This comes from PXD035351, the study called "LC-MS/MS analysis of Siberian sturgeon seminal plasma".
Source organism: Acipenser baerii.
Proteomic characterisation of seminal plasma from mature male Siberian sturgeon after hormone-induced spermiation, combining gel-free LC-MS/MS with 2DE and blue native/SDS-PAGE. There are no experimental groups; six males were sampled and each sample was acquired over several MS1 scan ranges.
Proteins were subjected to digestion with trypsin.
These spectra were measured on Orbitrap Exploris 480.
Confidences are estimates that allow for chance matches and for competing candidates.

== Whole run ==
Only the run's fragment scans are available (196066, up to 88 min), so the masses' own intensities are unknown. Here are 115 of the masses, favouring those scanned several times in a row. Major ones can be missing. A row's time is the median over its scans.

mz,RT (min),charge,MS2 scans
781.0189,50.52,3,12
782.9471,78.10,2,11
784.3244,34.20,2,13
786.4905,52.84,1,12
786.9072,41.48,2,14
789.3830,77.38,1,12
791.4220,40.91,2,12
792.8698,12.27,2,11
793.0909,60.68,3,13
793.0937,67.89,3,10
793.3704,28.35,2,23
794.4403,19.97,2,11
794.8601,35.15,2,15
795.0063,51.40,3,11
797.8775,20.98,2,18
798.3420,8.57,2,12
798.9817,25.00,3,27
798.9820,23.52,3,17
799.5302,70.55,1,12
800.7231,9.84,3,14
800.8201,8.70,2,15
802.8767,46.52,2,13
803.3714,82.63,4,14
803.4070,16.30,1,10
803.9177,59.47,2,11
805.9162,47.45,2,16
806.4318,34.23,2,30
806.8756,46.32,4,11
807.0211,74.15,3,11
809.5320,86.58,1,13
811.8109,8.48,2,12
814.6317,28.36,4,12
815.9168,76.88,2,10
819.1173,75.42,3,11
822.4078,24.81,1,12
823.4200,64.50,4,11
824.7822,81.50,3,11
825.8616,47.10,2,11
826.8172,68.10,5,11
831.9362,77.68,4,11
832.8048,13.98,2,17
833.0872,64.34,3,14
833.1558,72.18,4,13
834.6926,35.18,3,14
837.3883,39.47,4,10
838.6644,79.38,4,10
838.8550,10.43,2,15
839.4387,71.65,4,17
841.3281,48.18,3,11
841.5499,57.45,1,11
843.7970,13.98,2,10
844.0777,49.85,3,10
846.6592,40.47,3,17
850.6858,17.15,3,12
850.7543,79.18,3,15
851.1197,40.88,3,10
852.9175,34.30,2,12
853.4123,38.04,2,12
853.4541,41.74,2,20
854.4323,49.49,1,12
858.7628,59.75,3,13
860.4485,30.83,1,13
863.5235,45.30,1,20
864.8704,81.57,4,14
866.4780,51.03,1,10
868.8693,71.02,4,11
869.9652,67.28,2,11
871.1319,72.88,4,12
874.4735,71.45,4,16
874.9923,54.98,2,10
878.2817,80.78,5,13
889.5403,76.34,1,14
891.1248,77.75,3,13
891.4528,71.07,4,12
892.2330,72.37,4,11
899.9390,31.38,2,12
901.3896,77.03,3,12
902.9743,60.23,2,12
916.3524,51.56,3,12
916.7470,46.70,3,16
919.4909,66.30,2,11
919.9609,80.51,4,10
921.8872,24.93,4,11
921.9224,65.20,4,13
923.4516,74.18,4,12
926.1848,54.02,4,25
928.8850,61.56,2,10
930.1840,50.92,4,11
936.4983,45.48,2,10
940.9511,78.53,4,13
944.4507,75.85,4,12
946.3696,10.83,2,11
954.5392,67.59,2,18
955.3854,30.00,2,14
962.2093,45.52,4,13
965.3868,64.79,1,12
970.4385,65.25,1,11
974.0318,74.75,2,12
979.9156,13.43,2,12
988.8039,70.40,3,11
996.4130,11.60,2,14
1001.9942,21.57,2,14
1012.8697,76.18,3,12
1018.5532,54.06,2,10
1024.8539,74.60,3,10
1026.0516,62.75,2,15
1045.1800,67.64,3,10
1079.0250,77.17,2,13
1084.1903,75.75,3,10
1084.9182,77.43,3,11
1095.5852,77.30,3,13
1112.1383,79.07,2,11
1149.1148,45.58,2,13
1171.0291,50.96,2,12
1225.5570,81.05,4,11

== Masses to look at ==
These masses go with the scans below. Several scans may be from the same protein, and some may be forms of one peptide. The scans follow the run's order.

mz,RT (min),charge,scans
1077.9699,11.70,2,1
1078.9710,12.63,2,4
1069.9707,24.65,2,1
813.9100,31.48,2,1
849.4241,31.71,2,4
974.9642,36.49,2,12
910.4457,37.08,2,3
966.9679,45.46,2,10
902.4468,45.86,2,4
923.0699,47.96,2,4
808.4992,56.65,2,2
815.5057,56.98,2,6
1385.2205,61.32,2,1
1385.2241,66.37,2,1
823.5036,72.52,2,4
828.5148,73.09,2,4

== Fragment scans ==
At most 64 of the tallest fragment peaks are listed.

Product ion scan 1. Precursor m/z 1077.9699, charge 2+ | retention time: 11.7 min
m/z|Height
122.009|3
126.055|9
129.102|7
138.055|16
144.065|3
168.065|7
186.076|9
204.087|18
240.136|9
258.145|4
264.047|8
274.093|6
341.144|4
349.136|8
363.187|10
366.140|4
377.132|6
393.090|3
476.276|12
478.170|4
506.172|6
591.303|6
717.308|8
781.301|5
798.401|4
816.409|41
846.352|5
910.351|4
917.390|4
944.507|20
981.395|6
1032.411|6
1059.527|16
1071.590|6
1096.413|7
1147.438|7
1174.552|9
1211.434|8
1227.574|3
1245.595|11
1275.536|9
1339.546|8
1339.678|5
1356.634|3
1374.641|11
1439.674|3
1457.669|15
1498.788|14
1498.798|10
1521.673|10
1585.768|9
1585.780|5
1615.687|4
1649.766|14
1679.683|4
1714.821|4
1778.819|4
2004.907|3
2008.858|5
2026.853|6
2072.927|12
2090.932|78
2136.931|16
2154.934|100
Fragment matches:
* 363.187 = y3
* 476.276 = y4
* 591.303 = y5
* 816.409 = y7
* 944.507 = y8
* 1059.527 = y9
* 1174.552 = y10
* 1245.595 = y11
* 1374.641 = y12
* 1521.673 = y13
* 1649.766 = y14
* 1778.819 = y15
* 264.047 = b3
* 377.132 = b4
* 506.172 = b5
* 781.301 = b7
* 910.351 = b8
* 981.395 = b9
* 1096.413 = b10
* 1211.434 = b11
* 1339.546 = b12
* 1679.683 = b15
* 2008.858 = b18
* 129.102 = y1-H2O
* 258.145 = y2-H2O
* 798.401 = y7-H2O
* 1227.574 = y11-H2O
* 1356.634 = y12-H2O
* 1457.669 = y13-CH4SO
* 1585.768 = y14-CH4SO
* 1714.821 = y15-CH4SO
* 717.308 = b7-CH4SO
* 846.352 = b8-CH4SO
* 917.390 = b9-CH4SO
* 1032.411 = b10-CH4SO
* 1147.438 = b11-CH4SO
* 1275.536 = b12-CH4SO
* 349.136 = a4
* 2154.934 = p
* 341.144 = int PQD
Putative IDs:
1. GGC(+45.99)IEKM(+15.99)EADDKPQDLSEK (prob. 0.99)
Source protein: a variant or close relative of Serum albumin 2 (EOD39_11471, A0A662YVA5, Acipenser ruthenus)

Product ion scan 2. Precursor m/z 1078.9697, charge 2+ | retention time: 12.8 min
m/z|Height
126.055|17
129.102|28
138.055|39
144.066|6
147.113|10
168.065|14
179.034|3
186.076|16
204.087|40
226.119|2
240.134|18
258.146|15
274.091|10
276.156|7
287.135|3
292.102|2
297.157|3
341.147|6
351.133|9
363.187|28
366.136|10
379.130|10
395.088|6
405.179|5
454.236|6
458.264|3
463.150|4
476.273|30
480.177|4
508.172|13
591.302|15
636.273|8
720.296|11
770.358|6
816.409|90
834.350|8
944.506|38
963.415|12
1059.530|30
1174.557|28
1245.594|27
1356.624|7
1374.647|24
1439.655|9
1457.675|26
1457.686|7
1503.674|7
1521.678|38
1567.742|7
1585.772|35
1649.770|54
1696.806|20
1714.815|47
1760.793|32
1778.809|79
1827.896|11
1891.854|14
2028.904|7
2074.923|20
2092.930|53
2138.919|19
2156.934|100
Against scan 1, the neutral mass is about 2.00 Da heavier. The peaks in common include that scan's y8, y9, y10, y11, y12, y13, y14 and y15. Moved by the same mass: scan 1's b4 to 379.130, b5 to 508.172.
Fragment matches:
* 147.113 = y1
* 276.156 = y2
* 363.187 = y3
* 476.273 = y4
* 591.302 = y5
* 816.409 = y7
* 944.506 = y8
* 1059.530 = y9
* 1174.557 = y10
* 1245.594 = y11
* 1374.647 = y12
* 1521.678 = y13
* 1649.770 = y14
* 1778.809 = y15
* 379.130 = b4
* 508.172 = b5
* 636.273 = b6
* 129.102 = y1-H2O
* 258.146 = y2-H2O
* 458.264 = y4-H2O
* 1356.624 = y12-H2O
* 1457.675 = y13-CH4SO
* 1503.674 = y13-H2O
* 1585.772 = y14-CH4SO
* 1714.815 = y15-CH4SO
* 1760.793 = y15-H2O
* 1827.896 = y16-CH4SO
* 351.133 = a4
* 480.177 = a5
* 2156.934 = p
* 226.119 = int PQ
* 341.147 = int PQD
* 405.179 = int EKM(+15.99)
* 463.150 = int M(+15.99)EAD
Putative IDs:
1. GGC(+47.98)IEKM(+15.99)EADDKPQDLSEK (prob. 0.85)
2. something unlisted (prob. 0.15)
Source protein: a variant or close relative of Serum albumin 2 (EOD39_11471, A0A662YVA5, Acipenser ruthenus)

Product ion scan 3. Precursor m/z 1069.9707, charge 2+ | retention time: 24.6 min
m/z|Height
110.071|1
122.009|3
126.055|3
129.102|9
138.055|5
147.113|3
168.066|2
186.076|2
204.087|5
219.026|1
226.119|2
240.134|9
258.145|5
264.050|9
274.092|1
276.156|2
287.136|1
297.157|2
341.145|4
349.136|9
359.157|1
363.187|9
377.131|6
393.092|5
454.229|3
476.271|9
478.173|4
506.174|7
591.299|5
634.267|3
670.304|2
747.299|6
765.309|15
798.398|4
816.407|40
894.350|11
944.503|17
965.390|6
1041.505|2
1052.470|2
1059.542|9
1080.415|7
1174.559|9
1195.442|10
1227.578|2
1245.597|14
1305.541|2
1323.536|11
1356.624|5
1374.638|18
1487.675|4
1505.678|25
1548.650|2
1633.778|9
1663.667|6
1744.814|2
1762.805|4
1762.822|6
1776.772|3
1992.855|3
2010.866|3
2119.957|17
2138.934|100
Relative to scan 1, this peptide measures about 16.00 Da lighter. Shared peaks include that scan's y4, y5, y7, y8, y9, y10, y11 and y12. Shifted by that mass: that scan's b7 to 765.309, b8 to 894.350, b9 to 965.390, b10 to 1080.415, b11 to 1195.442.
Fragment matches:
* 147.113 = y1
* 276.156 = y2
* 363.187 = y3
* 476.271 = y4
* 591.299 = y5
* 816.407 = y7
* 944.503 = y8
* 1059.542 = y9
* 1174.559 = y10
* 1245.597 = y11
* 1374.638 = y12
* 1505.678 = y13
* 1633.778 = y14
* 1762.822 = y15
* 264.050 = b3
* 377.131 = b4
* 506.174 = b5
* 634.267 = b6
* 765.309 = b7
* 894.350 = b8
* 965.390 = b9
* 1080.415 = b10
* 1195.442 = b11
* 1323.536 = b12
* 1548.650 = b14
* 1663.667 = b15
* 1776.772 = b16
* 129.102 = y1-H2O
* 258.145 = y2-H2O
* 798.398 = y7-H2O
* 1227.578 = y11-H2O
* 1356.624 = y12-H2O
* 1487.675 = y13-H2O
* 1744.814 = y15-H2O
* 747.299 = b7-H2O
* 349.136 = a4
* 2138.934 = p
* 226.119 = int PQ
* 341.145 = int PQD
* 359.157 = int DDK
* 454.229 = int PQDL
* 670.304 = int PQDLSE
Putative IDs:
1. GGC(+45.99)IEKMEADDKPQDLSEK (prob. 0.99)
Source protein: a variant or close relative of Serum albumin 2 (EOD39_11471, A0A662YVA5, Acipenser ruthenus)

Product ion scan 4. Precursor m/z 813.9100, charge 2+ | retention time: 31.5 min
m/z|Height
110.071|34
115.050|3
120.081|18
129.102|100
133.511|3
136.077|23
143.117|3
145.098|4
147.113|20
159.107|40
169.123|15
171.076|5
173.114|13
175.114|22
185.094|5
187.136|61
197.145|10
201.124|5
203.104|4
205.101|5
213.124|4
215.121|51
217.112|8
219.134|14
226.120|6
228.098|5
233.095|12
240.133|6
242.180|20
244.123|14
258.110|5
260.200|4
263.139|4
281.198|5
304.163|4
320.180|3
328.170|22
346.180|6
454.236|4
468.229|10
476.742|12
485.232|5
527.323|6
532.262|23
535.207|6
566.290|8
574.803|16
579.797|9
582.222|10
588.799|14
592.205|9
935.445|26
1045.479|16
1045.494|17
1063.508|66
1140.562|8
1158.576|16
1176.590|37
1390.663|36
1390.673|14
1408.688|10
Fragment matches:
* 219.134 = y2
* 320.180 = y3
* 935.445 = b8
* 468.229 = b8²⁺
* 1063.508 = b9
* 532.262 = b9²⁺
* 1176.590 = b10
* 588.799 = b10²⁺
* 1408.688 = b12
* 201.124 = y2-H2O
* 1045.494 = b9-H2O
* 1158.576 = b10-H2O
* 579.797 = b10-H2O²⁺
* 1390.673 = b12-H2O
* 328.170 = int LMT-H2O
* 346.180 = int LMT
* 485.232 = int NEQL
Putative IDs:
1. LKTTM(+15.99)TNEQLMTIS (prob. 0.65)
2. something unlisted (prob. 0.35)
Source protein: a variant or close relative of Serum albumin 2 (EOD39_11471, A0A662YVA5, Acipenser ruthenus), if the peptide is right

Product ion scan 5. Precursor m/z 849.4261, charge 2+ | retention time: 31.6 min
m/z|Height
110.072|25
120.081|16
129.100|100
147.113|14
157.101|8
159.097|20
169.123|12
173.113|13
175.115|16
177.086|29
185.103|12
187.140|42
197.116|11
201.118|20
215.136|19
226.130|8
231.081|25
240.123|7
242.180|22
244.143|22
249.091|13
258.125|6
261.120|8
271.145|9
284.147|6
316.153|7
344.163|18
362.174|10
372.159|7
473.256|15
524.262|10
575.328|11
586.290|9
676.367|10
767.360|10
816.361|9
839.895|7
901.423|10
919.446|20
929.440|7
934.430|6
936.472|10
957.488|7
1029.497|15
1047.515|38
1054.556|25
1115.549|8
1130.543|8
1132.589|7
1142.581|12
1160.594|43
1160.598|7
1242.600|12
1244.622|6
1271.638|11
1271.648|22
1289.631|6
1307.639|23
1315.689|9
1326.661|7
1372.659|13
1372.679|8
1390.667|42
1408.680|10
Fragment matches:
* 177.086 = y2
* 575.328 = b5
* 676.367 = b6
* 919.446 = b8
* 1047.515 = b9
* 524.262 = b9²⁺
* 1160.598 = b10
* 1307.639 = b11
* 1408.680 = b12
* 1029.497 = b9-H2O
* 1142.581 = b10-H2O
* 1289.631 = b11-H2O
* 1390.667 = b12-H2O
* 344.163 = int LM(+15.99)T-H2O
* 362.174 = int LM(+15.99)T
Putative IDs:
1. LKTTMTNEQLM(+15.99)TISA (prob. 0.99)
Source protein: a variant or close relative of Serum albumin 2 (EOD39_11471, A0A662YVA5, Acipenser ruthenus)

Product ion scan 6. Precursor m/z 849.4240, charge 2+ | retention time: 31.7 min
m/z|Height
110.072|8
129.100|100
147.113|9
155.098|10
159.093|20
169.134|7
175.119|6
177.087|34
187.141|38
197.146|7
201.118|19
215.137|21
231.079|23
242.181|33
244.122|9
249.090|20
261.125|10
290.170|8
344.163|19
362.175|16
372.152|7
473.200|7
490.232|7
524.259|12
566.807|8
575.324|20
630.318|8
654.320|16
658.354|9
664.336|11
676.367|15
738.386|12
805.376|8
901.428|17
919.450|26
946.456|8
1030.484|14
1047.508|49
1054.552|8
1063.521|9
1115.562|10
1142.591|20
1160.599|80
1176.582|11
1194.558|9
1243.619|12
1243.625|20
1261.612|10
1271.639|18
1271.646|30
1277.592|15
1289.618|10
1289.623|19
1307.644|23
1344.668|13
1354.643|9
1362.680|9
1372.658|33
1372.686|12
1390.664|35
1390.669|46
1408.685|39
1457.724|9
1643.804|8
The same precursor as scan 5 and at about the same time. Recurring here: scan 5's b6, b8, b9, b9²⁺, b10, b11, b12 and y2.
Fragment matches:
* 177.087 = y2
* 290.170 = y3
* 575.324 = b5
* 676.367 = b6
* 919.450 = b8
* 1047.508 = b9
* 524.259 = b9²⁺
* 1160.599 = b10
* 1307.644 = b11
* 654.320 = b11²⁺
* 1408.685 = b12
* 658.354 = b6-H2O
* 901.428 = b8-H2O
* 1030.484 = b9-NH3
* 1142.591 = b10-H2O
* 1243.625 = b11-CH4SO
* 1289.623 = b11-H2O
* 1390.669 = b12-H2O
* 344.163 = int LM(+15.99)T-H2O
* 362.175 = int LM(+15.99)T
* 372.152 = int NEQ
* 473.200 = int TNEQ
* 490.232 = int QLM(+15.99)T
Putative IDs:
1. LKTTMTNEQLM(+15.99)TISA (prob. 0.99)
Source protein: a variant or close relative of Serum albumin 2 (EOD39_11471, A0A662YVA5, Acipenser ruthenus)

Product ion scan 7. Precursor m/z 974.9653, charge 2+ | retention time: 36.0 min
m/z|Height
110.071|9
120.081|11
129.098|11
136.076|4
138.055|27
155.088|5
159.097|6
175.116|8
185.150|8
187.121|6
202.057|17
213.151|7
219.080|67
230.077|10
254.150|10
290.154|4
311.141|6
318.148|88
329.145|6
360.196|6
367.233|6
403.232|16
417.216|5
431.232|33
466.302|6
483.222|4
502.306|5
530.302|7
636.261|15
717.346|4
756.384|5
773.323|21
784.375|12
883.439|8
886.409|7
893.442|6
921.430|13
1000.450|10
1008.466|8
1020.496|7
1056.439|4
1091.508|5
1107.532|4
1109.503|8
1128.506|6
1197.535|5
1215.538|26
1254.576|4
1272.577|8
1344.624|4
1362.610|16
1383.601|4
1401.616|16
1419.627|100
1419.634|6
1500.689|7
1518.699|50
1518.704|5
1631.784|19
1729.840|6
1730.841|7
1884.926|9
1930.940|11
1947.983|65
Fragment matches:
* 636.261 = y5
* 773.323 = y6
* 886.409 = y7
* 1000.450 = y8
* 1128.506 = y9
* 1215.538 = y10
* 1362.610 = y11
* 1419.627 = y12
* 1518.699 = y13
* 1631.784 = y14
* 1730.841 = y15
* 219.080 = b2
* 318.148 = b3
* 431.232 = b4
* 530.302 = b5
* 1197.535 = y10-H2O
* 1401.616 = y12-H2O
* 1500.689 = y13-H2O
* 254.150 = b3-CH4SO
* 367.233 = b4-CH4SO
* 466.302 = b5-CH4SO
* 717.346 = b13-NH3²⁺
* 290.154 = a3
* 502.306 = a5
* 360.196 = int M(+15.99)VL
* 110.071 = H immonium
* 120.081 = F immonium
* 136.076 = Y immonium
Putative IDs:
1. AM(+15.99)VLVGFSQNLHHSTYE (prob. 0.99)
Source protein: a variant or close relative of Serum albumin 2 (EOD39_11471, A0A662YVA5, Acipenser ruthenus)

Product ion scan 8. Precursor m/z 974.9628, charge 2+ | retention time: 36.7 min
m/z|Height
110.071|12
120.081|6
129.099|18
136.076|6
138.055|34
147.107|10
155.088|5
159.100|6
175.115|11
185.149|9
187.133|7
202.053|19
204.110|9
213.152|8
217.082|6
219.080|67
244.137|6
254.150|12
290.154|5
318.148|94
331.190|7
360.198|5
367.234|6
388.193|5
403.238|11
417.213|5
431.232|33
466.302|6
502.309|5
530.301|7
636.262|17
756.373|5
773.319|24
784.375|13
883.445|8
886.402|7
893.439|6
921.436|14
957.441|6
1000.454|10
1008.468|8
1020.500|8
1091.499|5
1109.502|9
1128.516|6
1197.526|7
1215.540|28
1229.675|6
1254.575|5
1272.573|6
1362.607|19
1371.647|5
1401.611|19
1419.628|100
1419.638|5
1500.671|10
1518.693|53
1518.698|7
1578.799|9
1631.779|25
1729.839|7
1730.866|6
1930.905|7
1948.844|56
The same precursor as scan 7. Shared peaks include that scan's y7, y8, y9, y10, y11, y12, y13 and y14.
Fragment matches:
* 636.262 = y5
* 773.319 = y6
* 886.402 = y7
* 1000.454 = y8
* 1128.516 = y9
* 1215.540 = y10
* 1362.607 = y11
* 1419.628 = y12
* 1518.698 = y13
* 1631.779 = y14
* 219.080 = b2
* 318.148 = b3
* 431.232 = b4
* 530.301 = b5
* 1197.526 = y10-H2O
* 1401.611 = y12-H2O
* 254.150 = b3-CH4SO
* 367.234 = b4-CH4SO
* 466.302 = b5-CH4SO
* 290.154 = a3
* 403.238 = a4
* 502.309 = a5
* 360.198 = int M(+15.99)VL
* 110.071 = H immonium
* 120.081 = F immonium
* 136.076 = Y immonium
Putative IDs:
1. AM(+15.99)VLVGFSQNLHHSTYE (prob. 0.99)
Source protein: a variant or close relative of Serum albumin 2 (EOD39_11471, A0A662YVA5, Acipenser ruthenus)

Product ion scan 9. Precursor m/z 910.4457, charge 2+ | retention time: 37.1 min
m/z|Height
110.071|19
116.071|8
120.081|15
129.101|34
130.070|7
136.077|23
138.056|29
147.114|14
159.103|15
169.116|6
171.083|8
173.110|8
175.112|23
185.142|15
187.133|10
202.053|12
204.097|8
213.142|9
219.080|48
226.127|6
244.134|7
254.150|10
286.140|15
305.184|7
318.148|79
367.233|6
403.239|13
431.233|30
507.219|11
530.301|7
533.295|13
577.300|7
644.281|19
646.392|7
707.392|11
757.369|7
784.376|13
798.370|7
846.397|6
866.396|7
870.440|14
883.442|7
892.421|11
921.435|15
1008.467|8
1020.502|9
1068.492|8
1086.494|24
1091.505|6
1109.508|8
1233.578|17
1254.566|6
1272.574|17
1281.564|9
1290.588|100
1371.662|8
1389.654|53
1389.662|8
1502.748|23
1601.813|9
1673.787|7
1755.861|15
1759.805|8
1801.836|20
Compared with scan 8, the neutral mass is about 129.03 Da lighter. Shared peaks include that scan's b2, b3, b4 and b5. Shifted by that mass: scan 8's y5 to 507.219 (y4 here), y6 to 644.281 (y5 here), y7 to 757.369 (y6 here), y10 to 1086.494 (y9 here), y11 to 1233.578 (y10 here).
Fragment matches:
* 507.219 = y4
* 644.281 = y5
* 757.369 = y6
* 1086.494 = y9
* 1233.578 = y10
* 1290.588 = y11
* 1389.654 = y12
* 1502.748 = y13
* 1601.813 = y14
* 219.080 = b2
* 318.148 = b3
* 431.233 = b4
* 530.301 = b5
* 1068.492 = y9-H2O
* 1272.574 = y11-H2O
* 1371.662 = y12-H2O
* 254.150 = b3-CH4SO
* 367.233 = b4-CH4SO
* 403.239 = a4
* 110.071 = H immonium
* 120.081 = F immonium
* 136.077 = Y immonium
Putative IDs:
1. AM(+15.99)VLVGFSQNLHHSTY (prob. 0.99)
Source protein: a variant or close relative of Serum albumin 2 (EOD39_11471, A0A662YVA5, Acipenser ruthenus)

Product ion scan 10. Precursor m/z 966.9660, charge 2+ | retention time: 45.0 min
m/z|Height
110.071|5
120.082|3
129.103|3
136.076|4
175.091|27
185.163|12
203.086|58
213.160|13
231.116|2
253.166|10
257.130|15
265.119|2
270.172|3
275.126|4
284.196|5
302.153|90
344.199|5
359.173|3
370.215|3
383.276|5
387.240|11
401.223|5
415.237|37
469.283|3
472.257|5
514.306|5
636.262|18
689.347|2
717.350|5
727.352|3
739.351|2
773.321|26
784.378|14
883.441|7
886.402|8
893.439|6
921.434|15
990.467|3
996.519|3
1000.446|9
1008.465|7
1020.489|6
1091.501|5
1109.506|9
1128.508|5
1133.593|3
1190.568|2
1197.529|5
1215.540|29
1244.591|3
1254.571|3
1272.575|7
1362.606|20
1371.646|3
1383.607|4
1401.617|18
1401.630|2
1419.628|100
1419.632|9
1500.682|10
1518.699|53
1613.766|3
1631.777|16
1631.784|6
Relative to scan 8, the neutral mass is about 15.99 Da lighter. Recurring here: that scan's y7, y8, y9, y10, y11, y12, y13 and y14. Shifted by that mass: scan 8's b2 to 203.086, b3 to 302.153, b4 to 415.237, b5 to 514.306.
Fragment matches:
* 636.262 = y5
* 773.321 = y6
* 886.402 = y7
* 1000.446 = y8
* 1128.508 = y9
* 1215.540 = y10
* 1362.606 = y11
* 1419.628 = y12
* 1518.699 = y13
* 1631.784 = y14
* 203.086 = b2
* 302.153 = b3
* 415.237 = b4
* 514.306 = b5
* 893.439 = b16²⁺
* 1197.529 = y10-H2O
* 1401.617 = y12-H2O
* 1500.682 = y13-H2O
* 1613.766 = y14-H2O
* 175.091 = a2
* 387.240 = a4
* 185.163 = int VL-CO
* 213.160 = int VL
* 231.116 = int MV
* 265.119 = int TY
* 275.126 = int HH
* 344.199 = int MVL
* 110.071 = H immonium
* 120.082 = F immonium
* 136.076 = Y immonium
Putative IDs:
1. AMVLVGFSQNLHHSTYE (prob. 0.99)
Source protein: a variant or close relative of Serum albumin 2 (EOD39_11471, A0A662YVA5, Acipenser ruthenus)

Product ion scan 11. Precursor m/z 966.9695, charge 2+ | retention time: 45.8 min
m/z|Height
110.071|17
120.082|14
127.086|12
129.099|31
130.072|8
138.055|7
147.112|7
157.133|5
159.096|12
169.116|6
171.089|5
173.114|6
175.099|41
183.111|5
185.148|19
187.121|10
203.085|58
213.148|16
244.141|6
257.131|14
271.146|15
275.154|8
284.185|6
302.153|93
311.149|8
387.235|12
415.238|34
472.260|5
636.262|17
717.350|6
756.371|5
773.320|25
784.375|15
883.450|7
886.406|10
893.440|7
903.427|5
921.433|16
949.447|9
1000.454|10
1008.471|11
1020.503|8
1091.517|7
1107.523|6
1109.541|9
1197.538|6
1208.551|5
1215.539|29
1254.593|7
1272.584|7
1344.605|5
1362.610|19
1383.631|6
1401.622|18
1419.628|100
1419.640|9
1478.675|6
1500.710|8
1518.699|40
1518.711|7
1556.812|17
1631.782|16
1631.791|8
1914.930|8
Same precursor as scan 10. The peaks in common include scan 10's y6, y7, y8, y10, y11, y12, y13 and y14.
Fragment matches:
* 636.262 = y5
* 773.320 = y6
* 886.406 = y7
* 1000.454 = y8
* 1215.539 = y10
* 1362.610 = y11
* 1419.628 = y12
* 1518.699 = y13
* 1631.782 = y14
* 203.085 = b2
* 302.153 = b3
* 415.238 = b4
* 893.440 = b16²⁺
* 1197.538 = y10-H2O
* 1344.605 = y11-H2O
* 1401.622 = y12-H2O
* 110.071 = H immonium
* 120.082 = F immonium
Putative IDs:
1. AMVLVGFSQNLHHSTYE (prob. 0.99)
Source protein: a variant or close relative of Serum albumin 2 (EOD39_11471, A0A662YVA5, Acipenser ruthenus)

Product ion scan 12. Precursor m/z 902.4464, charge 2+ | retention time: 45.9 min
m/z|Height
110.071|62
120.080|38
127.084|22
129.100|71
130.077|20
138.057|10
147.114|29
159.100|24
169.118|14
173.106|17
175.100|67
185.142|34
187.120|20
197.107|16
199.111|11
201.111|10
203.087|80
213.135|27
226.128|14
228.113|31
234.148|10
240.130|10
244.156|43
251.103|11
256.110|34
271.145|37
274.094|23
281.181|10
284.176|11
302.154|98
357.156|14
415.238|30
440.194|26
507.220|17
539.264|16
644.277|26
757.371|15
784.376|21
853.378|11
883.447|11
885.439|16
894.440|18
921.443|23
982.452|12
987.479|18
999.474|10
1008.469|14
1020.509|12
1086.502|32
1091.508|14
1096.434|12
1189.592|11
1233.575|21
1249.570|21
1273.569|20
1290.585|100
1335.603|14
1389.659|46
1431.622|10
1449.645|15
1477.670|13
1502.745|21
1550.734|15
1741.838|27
Relative to scan 9, this peptide measures about 16.00 Da lighter. Recurring here: scan 9's y4, y5, y6, y9, y10, y11, y12 and y13. Shifted by that mass: that scan's b2 to 203.087, b3 to 302.154, b4 to 415.238.
Fragment matches:
* 507.220 = y4
* 644.277 = y5
* 757.371 = y6
* 999.474 = y8
* 1086.502 = y9
* 1233.575 = y10
* 1290.585 = y11
* 1389.659 = y12
* 1502.745 = y13
* 203.087 = b2
* 302.154 = b3
* 415.238 = b4
* 853.378 = y7-H2O
* 982.452 = y8-NH3
* 1273.569 = y11-NH3
* 110.071 = H immonium
* 120.080 = F immonium
Putative IDs:
1. AMVLVGFSQNLHHSTY (prob. 0.99)
Source protein: a variant or close relative of Serum albumin 2 (EOD39_11471, A0A662YVA5, Acipenser ruthenus)

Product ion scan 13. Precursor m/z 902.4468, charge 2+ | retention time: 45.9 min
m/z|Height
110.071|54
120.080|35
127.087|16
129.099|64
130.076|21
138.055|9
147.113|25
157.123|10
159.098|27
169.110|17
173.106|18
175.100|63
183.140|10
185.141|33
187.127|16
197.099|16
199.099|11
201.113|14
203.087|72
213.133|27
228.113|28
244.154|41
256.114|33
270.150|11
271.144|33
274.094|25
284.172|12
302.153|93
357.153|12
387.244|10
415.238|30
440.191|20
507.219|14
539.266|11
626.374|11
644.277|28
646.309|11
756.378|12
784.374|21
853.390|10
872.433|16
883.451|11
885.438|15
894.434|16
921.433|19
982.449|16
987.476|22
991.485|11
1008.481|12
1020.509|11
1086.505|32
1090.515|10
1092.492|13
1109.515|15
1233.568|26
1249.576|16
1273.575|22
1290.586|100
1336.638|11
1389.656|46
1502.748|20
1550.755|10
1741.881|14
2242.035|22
The same precursor as scan 12 and at about the same time. The peaks in common include that scan's b4, y4, y5, y9, y10, y11, y12 and y13.
Fragment matches:
* 507.219 = y4
* 644.277 = y5
* 1086.505 = y9
* 1233.568 = y10
* 1290.586 = y11
* 1389.656 = y12
* 1502.748 = y13
* 203.087 = b2
* 302.153 = b3
* 415.238 = b4
* 853.390 = y7-H2O
* 982.449 = y8-NH3
* 1273.575 = y11-NH3
* 387.244 = a4
* 110.071 = H immonium
* 120.080 = F immonium
Putative IDs:
1. AMVLVGFSQNLHHSTY (prob. 0.99)
Source protein: a variant or close relative of Serum albumin 2 (EOD39_11471, A0A662YVA5, Acipenser ruthenus)

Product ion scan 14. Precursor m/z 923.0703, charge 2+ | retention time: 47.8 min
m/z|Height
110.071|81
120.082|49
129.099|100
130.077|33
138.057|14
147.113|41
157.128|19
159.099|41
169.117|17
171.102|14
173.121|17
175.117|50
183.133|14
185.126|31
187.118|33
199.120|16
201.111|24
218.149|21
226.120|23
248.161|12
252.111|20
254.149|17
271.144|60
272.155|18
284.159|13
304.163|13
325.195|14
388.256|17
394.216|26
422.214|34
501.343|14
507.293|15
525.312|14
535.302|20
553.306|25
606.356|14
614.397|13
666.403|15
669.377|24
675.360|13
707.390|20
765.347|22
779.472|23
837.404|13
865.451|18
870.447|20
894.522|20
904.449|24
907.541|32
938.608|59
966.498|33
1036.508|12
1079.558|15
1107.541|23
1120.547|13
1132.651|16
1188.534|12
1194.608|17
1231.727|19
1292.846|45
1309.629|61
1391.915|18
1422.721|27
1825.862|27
Fragment matches:
* 147.113 = y1
* 218.149 = y2
* 388.256 = y4
* 501.343 = y5
* 938.608 = y9
* 1292.846 = y12
* 1391.915 = y13
* 553.306 = b5
* 666.403 = b6
* 779.472 = b7
* 907.541 = b8
* 1132.651 = b10
* 1231.727 = b11
* 525.312 = y10-NH3²⁺
* 535.302 = b5-H2O
* 110.071 = H immonium
Putative IDs:
1. SKTHVLLQPQVILGIAK (prob. 0.99)
Source protein: a variant or close relative of Serum albumin 2 (EOD39_11471, A0A662YVA5, Acipenser ruthenus)

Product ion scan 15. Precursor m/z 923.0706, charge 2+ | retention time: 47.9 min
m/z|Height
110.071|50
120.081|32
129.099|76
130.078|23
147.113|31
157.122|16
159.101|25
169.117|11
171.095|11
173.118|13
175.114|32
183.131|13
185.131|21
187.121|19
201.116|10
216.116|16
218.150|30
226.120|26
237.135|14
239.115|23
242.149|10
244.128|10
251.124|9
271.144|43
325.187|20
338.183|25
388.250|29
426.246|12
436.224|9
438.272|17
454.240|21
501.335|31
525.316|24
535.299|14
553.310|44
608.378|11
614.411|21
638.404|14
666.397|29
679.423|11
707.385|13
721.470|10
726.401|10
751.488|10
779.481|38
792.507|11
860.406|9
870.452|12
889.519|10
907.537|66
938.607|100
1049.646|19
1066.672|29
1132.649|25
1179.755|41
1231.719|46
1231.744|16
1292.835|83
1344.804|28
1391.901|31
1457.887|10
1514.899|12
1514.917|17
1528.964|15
Same precursor as scan 14 and at about the same time. Recurring here: scan 14's b10, b11, y1, y2, y5, y9, y12 and y13.
Fragment matches:
* 147.113 = y1
* 218.150 = y2
* 501.335 = y5
* 938.607 = y9
* 1066.672 = y10
* 1179.755 = y11
* 1292.835 = y12
* 1391.901 = y13
* 1528.964 = y14
* 454.240 = b4
* 553.310 = b5
* 666.397 = b6
* 779.481 = b7
* 907.537 = b8
* 1132.649 = b10
* 1231.719 = b11
* 1344.804 = b12
* 1457.887 = b13
* 1514.899 = b14
* 1049.646 = y10-NH3
* 525.316 = y10-NH3²⁺
* 638.404 = y12-NH3²⁺
* 535.299 = b5-H2O
* 889.519 = b8-H2O
* 426.246 = a4
* 751.488 = a7
* 185.131 = int IA
* 226.120 = int QP
* 237.135 = int HV
* 239.115 = int TH
* 242.149 = int LQ
* 325.187 = int PQV
* 338.183 = int THV
* 438.272 = int PQVI
* 608.378 = int PQVILG
* 110.071 = H immonium
Putative IDs:
1. SKTHVLLQPQVILGIAK (prob. 0.99)
Source protein: a variant or close relative of Serum albumin 2 (EOD39_11471, A0A662YVA5, Acipenser ruthenus)

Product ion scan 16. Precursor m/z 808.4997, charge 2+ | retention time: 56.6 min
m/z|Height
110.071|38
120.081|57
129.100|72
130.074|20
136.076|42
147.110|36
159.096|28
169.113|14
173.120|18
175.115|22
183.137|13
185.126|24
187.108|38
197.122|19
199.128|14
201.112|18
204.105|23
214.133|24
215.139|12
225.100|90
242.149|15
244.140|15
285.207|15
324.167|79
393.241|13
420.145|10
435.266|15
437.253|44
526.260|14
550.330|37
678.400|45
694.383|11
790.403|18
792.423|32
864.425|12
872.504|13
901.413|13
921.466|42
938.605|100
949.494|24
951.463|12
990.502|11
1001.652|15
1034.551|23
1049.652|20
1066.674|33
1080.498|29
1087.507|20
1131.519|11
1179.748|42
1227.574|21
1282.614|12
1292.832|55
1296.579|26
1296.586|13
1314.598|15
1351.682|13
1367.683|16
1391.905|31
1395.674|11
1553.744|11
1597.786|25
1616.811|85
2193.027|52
Fragment matches:
* 147.110 = y1
* 938.605 = y9
* 1066.674 = y10
* 1179.748 = y11
* 1292.832 = y12
* 1391.905 = y13
* 225.100 = b2
* 324.167 = b3
* 437.253 = b4
* 550.330 = b5
* 678.400 = b6
* 1049.652 = y10-NH3
* 242.149 = int GIA
* 110.071 = H immonium
Putative IDs:
1. SHVLLQPQVILGIAK (prob. 0.90)
Source protein: a variant or close relative of Serum albumin 2 (EOD39_11471, A0A662YVA5, Acipenser ruthenus)

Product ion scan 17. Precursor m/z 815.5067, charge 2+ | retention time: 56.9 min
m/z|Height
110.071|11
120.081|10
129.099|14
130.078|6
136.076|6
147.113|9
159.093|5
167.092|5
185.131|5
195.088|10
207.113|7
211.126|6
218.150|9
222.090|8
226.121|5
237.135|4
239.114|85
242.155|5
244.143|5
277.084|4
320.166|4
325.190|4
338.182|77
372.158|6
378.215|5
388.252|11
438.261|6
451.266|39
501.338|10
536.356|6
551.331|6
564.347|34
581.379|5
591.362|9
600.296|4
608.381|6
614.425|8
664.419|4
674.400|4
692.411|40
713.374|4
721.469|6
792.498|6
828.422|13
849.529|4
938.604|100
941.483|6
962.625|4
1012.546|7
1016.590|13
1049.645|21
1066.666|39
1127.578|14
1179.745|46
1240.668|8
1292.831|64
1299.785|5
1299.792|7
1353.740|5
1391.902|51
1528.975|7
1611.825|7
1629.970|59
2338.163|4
Relative to scan 14, this peptide measures about 215.13 Da lighter. Recurring here: that scan's y1, y2, y4, y5, y9, y12 and y13. Moved by the same mass: scan 14's b5 to 338.182 (b3 here), b6 to 451.266 (b4 here), b7 to 564.347 (b5 here), b8 to 692.411 (b6 here), b11 to 1016.590 (b9 here).
Fragment matches:
* 147.113 = y1
* 218.150 = y2
* 388.252 = y4
* 501.338 = y5
* 614.425 = y6
* 938.604 = y9
* 1066.666 = y10
* 1179.745 = y11
* 1292.831 = y12
* 1391.902 = y13
* 239.114 = b2
* 338.182 = b3
* 451.266 = b4
* 564.347 = b5
* 692.411 = b6
* 1016.590 = b9
* 1299.785 = b12
* 1049.645 = y10-NH3
* 674.400 = b6-H2O
* 536.356 = a5
* 664.419 = a6
* 185.131 = int IA
* 226.121 = int QP
* 237.135 = int HV
* 325.190 = int PQV
* 608.381 = int PQVILG
* 110.071 = H immonium
Putative IDs:
1. THVLLQPQVILGIAK (prob. 0.99)
Source protein: a variant or close relative of Serum albumin 2 (EOD39_11471, A0A662YVA5, Acipenser ruthenus)

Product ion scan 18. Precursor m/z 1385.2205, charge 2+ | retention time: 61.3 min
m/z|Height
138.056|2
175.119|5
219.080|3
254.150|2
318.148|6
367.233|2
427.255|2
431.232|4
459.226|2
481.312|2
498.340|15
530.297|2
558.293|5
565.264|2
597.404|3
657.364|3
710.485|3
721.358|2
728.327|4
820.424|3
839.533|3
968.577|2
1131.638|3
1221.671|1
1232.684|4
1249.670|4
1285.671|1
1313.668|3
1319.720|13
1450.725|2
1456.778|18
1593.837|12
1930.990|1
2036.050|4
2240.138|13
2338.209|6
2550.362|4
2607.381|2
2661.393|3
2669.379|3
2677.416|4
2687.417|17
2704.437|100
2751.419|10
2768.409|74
Compared with scan 7, this peptide measures about 820.51 Da heavier. The peaks in common include that scan's b2, b3, b4 and b5. Moved by the same mass: scan 7's y5 to 1456.778 (y12 here), y6 to 1593.837 (y13 here), y10 to 2036.050 (y17 here), y12 to 2240.138 (y19 here).
Fragment matches:
* 175.119 = y1
* 498.340 = y4
* 597.404 = y5
* 710.485 = y6
* 839.533 = y7
* 968.577 = y8
* 1131.638 = y9
* 1232.684 = y10
* 1319.720 = y11
* 1456.778 = y12
* 1593.837 = y13
* 2036.050 = y17
* 2240.138 = y19
* 219.080 = b2
* 318.148 = b3
* 431.232 = b4
* 530.297 = b5
* 1313.668 = b12
* 1450.725 = b13
* 481.312 = y4-NH3
* 254.150 = b3-CH4SO
* 367.233 = b4-CH4SO
* 1249.670 = b12-CH4SO
* 1285.671 = a12
Putative IDs:
1. AM(+15.99)VLVGFSQNLHHSTYEELVPLIR (prob. 0.99)
Source protein: a variant or close relative of Serum albumin 2 (EOD39_11471, A0A662YVA5, Acipenser ruthenus)

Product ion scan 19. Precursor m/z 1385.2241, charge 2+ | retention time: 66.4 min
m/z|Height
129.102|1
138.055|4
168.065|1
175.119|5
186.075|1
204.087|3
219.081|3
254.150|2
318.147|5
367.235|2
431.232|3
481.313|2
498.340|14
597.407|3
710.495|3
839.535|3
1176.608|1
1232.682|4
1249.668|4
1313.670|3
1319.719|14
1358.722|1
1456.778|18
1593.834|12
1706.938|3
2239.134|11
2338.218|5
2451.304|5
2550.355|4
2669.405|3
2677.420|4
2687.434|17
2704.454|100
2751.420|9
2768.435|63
Same precursor as scan 18, but 5 min later. Shared peaks include that scan's y4, y5, y6, y7, y10, y11, y12 and y13.
Fragment matches:
* 175.119 = y1
* 498.340 = y4
* 597.407 = y5
* 710.495 = y6
* 839.535 = y7
* 1232.682 = y10
* 1319.719 = y11
* 1456.778 = y12
* 1593.834 = y13
* 219.081 = b2
* 318.147 = b3
* 431.232 = b4
* 1176.608 = b11
* 1313.670 = b12
* 481.313 = y4-NH3
* 254.150 = b3-CH4SO
* 367.235 = b4-CH4SO
* 1249.668 = b12-CH4SO
Putative IDs:
1. AM(+15.99)VLVGFSQNLHHSTYEELVPLIR (prob. 0.99)
Source protein: a variant or close relative of Serum albumin 2 (EOD39_11471, A0A662YVA5, Acipenser ruthenus)

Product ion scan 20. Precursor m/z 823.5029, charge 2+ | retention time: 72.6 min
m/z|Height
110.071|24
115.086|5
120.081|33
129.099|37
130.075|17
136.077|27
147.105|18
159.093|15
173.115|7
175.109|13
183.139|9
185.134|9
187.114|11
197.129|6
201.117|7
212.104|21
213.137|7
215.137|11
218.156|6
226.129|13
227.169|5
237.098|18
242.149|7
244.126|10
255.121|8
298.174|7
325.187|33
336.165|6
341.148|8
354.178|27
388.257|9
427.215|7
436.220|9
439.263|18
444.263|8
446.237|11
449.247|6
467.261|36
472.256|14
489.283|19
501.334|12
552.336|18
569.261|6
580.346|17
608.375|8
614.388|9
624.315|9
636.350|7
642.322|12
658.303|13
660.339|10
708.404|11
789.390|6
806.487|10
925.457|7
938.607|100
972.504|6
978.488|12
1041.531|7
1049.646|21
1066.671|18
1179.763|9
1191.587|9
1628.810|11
Fragment matches:
* 388.257 = y4
* 501.334 = y5
* 938.607 = y9
* 1066.671 = y10
* 1179.763 = y11
* 354.178 = b3
* 467.261 = b4
* 580.346 = b5
* 708.404 = b6
* 1049.646 = y10-NH3
* 237.098 = b2-H2O
* 336.165 = b3-H2O
* 449.247 = b4-H2O
* 242.149 = int GIA
* 325.187 = int PQV
* 608.375 = int PQVILG
* 110.071 = H immonium
Putative IDs:
1. TH(+15.99)VLLQPQVILGIAK (prob. 0.40)
2. something unlisted (prob. 0.60)
Source protein: a variant or close relative of Serum albumin 2 (EOD39_11471, A0A662YVA5, Acipenser ruthenus), if the peptide is right

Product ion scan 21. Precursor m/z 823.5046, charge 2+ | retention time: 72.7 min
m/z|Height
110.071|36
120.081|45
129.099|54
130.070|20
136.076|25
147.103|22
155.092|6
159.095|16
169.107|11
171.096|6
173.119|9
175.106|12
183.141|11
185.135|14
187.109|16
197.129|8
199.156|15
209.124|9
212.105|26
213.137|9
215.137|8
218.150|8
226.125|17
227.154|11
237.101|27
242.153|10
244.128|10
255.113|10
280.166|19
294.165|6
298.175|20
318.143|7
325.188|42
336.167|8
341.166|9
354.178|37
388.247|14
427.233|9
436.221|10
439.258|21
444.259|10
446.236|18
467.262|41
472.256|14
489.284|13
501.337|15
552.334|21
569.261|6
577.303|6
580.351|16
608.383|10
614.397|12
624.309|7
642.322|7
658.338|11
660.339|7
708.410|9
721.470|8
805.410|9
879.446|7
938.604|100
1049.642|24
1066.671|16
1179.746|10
Compared with scan 17, the neutral mass is about 16.00 Da heavier. Shared peaks include that scan's y2, y5, y9, y10 and y11. Shifted by that mass: scan 17's b2 to 255.113, b3 to 354.178, b4 to 467.262, b5 to 580.351, b6 to 708.410.
Fragment matches:
* 218.150 = y2
* 501.337 = y5
* 938.604 = y9
* 1066.671 = y10
* 1179.746 = y11
* 255.113 = b2
* 354.178 = b3
* 467.262 = b4
* 580.351 = b5
* 708.410 = b6
* 1049.642 = y10-NH3
* 237.101 = b2-H2O
* 336.167 = b3-H2O
* 325.188 = int PQV
* 110.071 = H immonium
Putative IDs:
1. TH(+15.99)VLLQPQVILGIAK (prob. 0.75)
2. something unlisted (prob. 0.25)
Source protein: a variant or close relative of Serum albumin 2 (EOD39_11471, A0A662YVA5, Acipenser ruthenus), if the peptide is right

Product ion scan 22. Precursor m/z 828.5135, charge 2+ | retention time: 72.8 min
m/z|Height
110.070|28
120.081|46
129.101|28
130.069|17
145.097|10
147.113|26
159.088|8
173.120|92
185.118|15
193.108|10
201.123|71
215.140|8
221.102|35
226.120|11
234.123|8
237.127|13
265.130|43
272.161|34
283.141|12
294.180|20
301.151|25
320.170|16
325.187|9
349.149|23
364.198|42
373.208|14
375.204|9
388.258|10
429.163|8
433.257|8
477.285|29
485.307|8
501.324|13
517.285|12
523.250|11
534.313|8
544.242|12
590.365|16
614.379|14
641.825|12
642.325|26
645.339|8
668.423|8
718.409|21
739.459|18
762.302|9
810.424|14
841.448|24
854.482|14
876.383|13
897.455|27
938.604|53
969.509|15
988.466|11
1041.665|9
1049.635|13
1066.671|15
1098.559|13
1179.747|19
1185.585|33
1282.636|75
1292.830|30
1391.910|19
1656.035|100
Against scan 17, the neutral mass is about 26.01 Da heavier. Recurring here: scan 17's y1, y4, y9, y10, y11, y12 and y13. Moved by the same mass: scan 17's b2 to 265.130, b3 to 364.198, b4 to 477.285, b5 to 590.365.
Fragment matches:
* 147.113 = y1
* 388.258 = y4
* 938.604 = y9
* 1066.671 = y10
* 1179.747 = y11
* 1292.830 = y12
* 1391.910 = y13
* 265.130 = b2
* 364.198 = b3
* 477.285 = b4
* 590.365 = b5
* 201.123 = y2-NH3
* 1049.635 = y10-NH3
* 325.187 = int PQV
* 110.070 = H immonium
Putative IDs:
1. (+26.02)-THVLLQPQVILGIAK (prob. 0.85)
2. something unlisted (prob. 0.15)
Source protein: a variant or close relative of Serum albumin 2 (EOD39_11471, A0A662YVA5, Acipenser ruthenus)

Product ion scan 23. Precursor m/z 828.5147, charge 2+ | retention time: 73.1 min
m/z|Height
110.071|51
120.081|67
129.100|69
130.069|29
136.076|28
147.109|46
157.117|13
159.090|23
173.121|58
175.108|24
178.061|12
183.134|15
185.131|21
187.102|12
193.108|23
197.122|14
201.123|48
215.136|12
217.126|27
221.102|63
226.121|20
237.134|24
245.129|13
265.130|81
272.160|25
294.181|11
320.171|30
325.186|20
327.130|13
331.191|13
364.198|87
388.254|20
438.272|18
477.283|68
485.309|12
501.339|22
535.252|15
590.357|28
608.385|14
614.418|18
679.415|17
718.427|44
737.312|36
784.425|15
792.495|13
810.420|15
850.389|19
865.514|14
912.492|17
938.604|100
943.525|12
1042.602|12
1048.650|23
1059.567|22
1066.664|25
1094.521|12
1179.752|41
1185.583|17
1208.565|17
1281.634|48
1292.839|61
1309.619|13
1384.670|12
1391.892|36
The same precursor as scan 22 and at about the same time. The peaks in common include scan 22's b4, b5, y4, y9, y10, y11, y12 and y13.
Fragment matches:
* 388.254 = y4
* 501.339 = y5
* 614.418 = y6
* 938.604 = y9
* 1066.664 = y10
* 1179.752 = y11
* 1292.839 = y12
* 1391.892 = y13
* 265.130 = b2
* 364.198 = b3
* 477.283 = b4
* 590.357 = b5
* 718.427 = b6
* 943.525 = b8
* 1042.602 = b9
* 201.123 = y2-NH3
* 237.134 = a2
* 226.121 = int QP
* 325.186 = int PQV
* 438.272 = int PQVI
* 110.071 = H immonium
Putative IDs:
1. (+26.02)-THVLLQPQVILGIAK (prob. 0.80)
2. something unlisted (prob. 0.20)
Source protein: a variant or close relative of Serum albumin 2 (EOD39_11471, A0A662YVA5, Acipenser ruthenus), if the peptide is right

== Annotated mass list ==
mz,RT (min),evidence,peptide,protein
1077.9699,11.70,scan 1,GGC(+45.99)IEKM(+15.99)EADDKPQDLSEK,a variant or close relative of Serum albumin 2 (A0A662YVA5)
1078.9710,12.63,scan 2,GGC(+47.98)IEKM(+15.99)EADDKPQDLSEK,a variant or close relative of Serum albumin 2 (A0A662YVA5)
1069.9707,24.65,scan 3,GGC(+45.99)IEKMEADDKPQDLSEK,a variant or close relative of Serum albumin 2 (A0A662YVA5)
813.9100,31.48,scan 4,LKTTM(+15.99)TNEQLMTIS (uncertain),"a variant or close relative of Serum albumin 2 (A0A662YVA5), if the peptide is right"
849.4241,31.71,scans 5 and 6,LKTTMTNEQLM(+15.99)TISA,a variant or close relative of Serum albumin 2 (A0A662YVA5)
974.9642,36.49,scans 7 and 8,AM(+15.99)VLVGFSQNLHHSTYE,a variant or close relative of Serum albumin 2 (A0A662YVA5)
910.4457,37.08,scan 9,AM(+15.99)VLVGFSQNLHHSTY,a variant or close relative of Serum albumin 2 (A0A662YVA5)
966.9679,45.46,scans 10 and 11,AMVLVGFSQNLHHSTYE,a variant or close relative of Serum albumin 2 (A0A662YVA5)
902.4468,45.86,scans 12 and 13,AMVLVGFSQNLHHSTY,a variant or close relative of Serum albumin 2 (A0A662YVA5)
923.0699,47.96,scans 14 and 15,SKTHVLLQPQVILGIAK,a variant or close relative of Serum albumin 2 (A0A662YVA5)
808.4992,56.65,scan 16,SHVLLQPQVILGIAK,a variant or close relative of Serum albumin 2 (A0A662YVA5)
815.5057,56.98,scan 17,THVLLQPQVILGIAK,a variant or close relative of Serum albumin 2 (A0A662YVA5)
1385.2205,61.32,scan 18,AM(+15.99)VLVGFSQNLHHSTYEELVPLIR,a variant or close relative of Serum albumin 2 (A0A662YVA5)
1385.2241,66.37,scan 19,AM(+15.99)VLVGFSQNLHHSTYEELVPLIR,a variant or close relative of Serum albumin 2 (A0A662YVA5)
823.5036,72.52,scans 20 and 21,TH(+15.99)VLLQPQVILGIAK (uncertain),"a variant or close relative of Serum albumin 2 (A0A662YVA5), if the peptide is right"
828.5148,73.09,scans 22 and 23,(+26.02)-THVLLQPQVILGIAK,a variant or close relative of Serum albumin 2 (A0A662YVA5)

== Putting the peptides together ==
- Scans 1, 2, 3, 5, 6, 7, 8, 9, 10, 11, 12, 13, 14, 15, 16, 17, 18, 19 and 22: 8 peptides of Serum albumin 2 (EOD39_11471, A0A662YVA5, Acipenser ruthenus) or of its close relatives. Scans 4, 20, 21 and 23 may belong here too.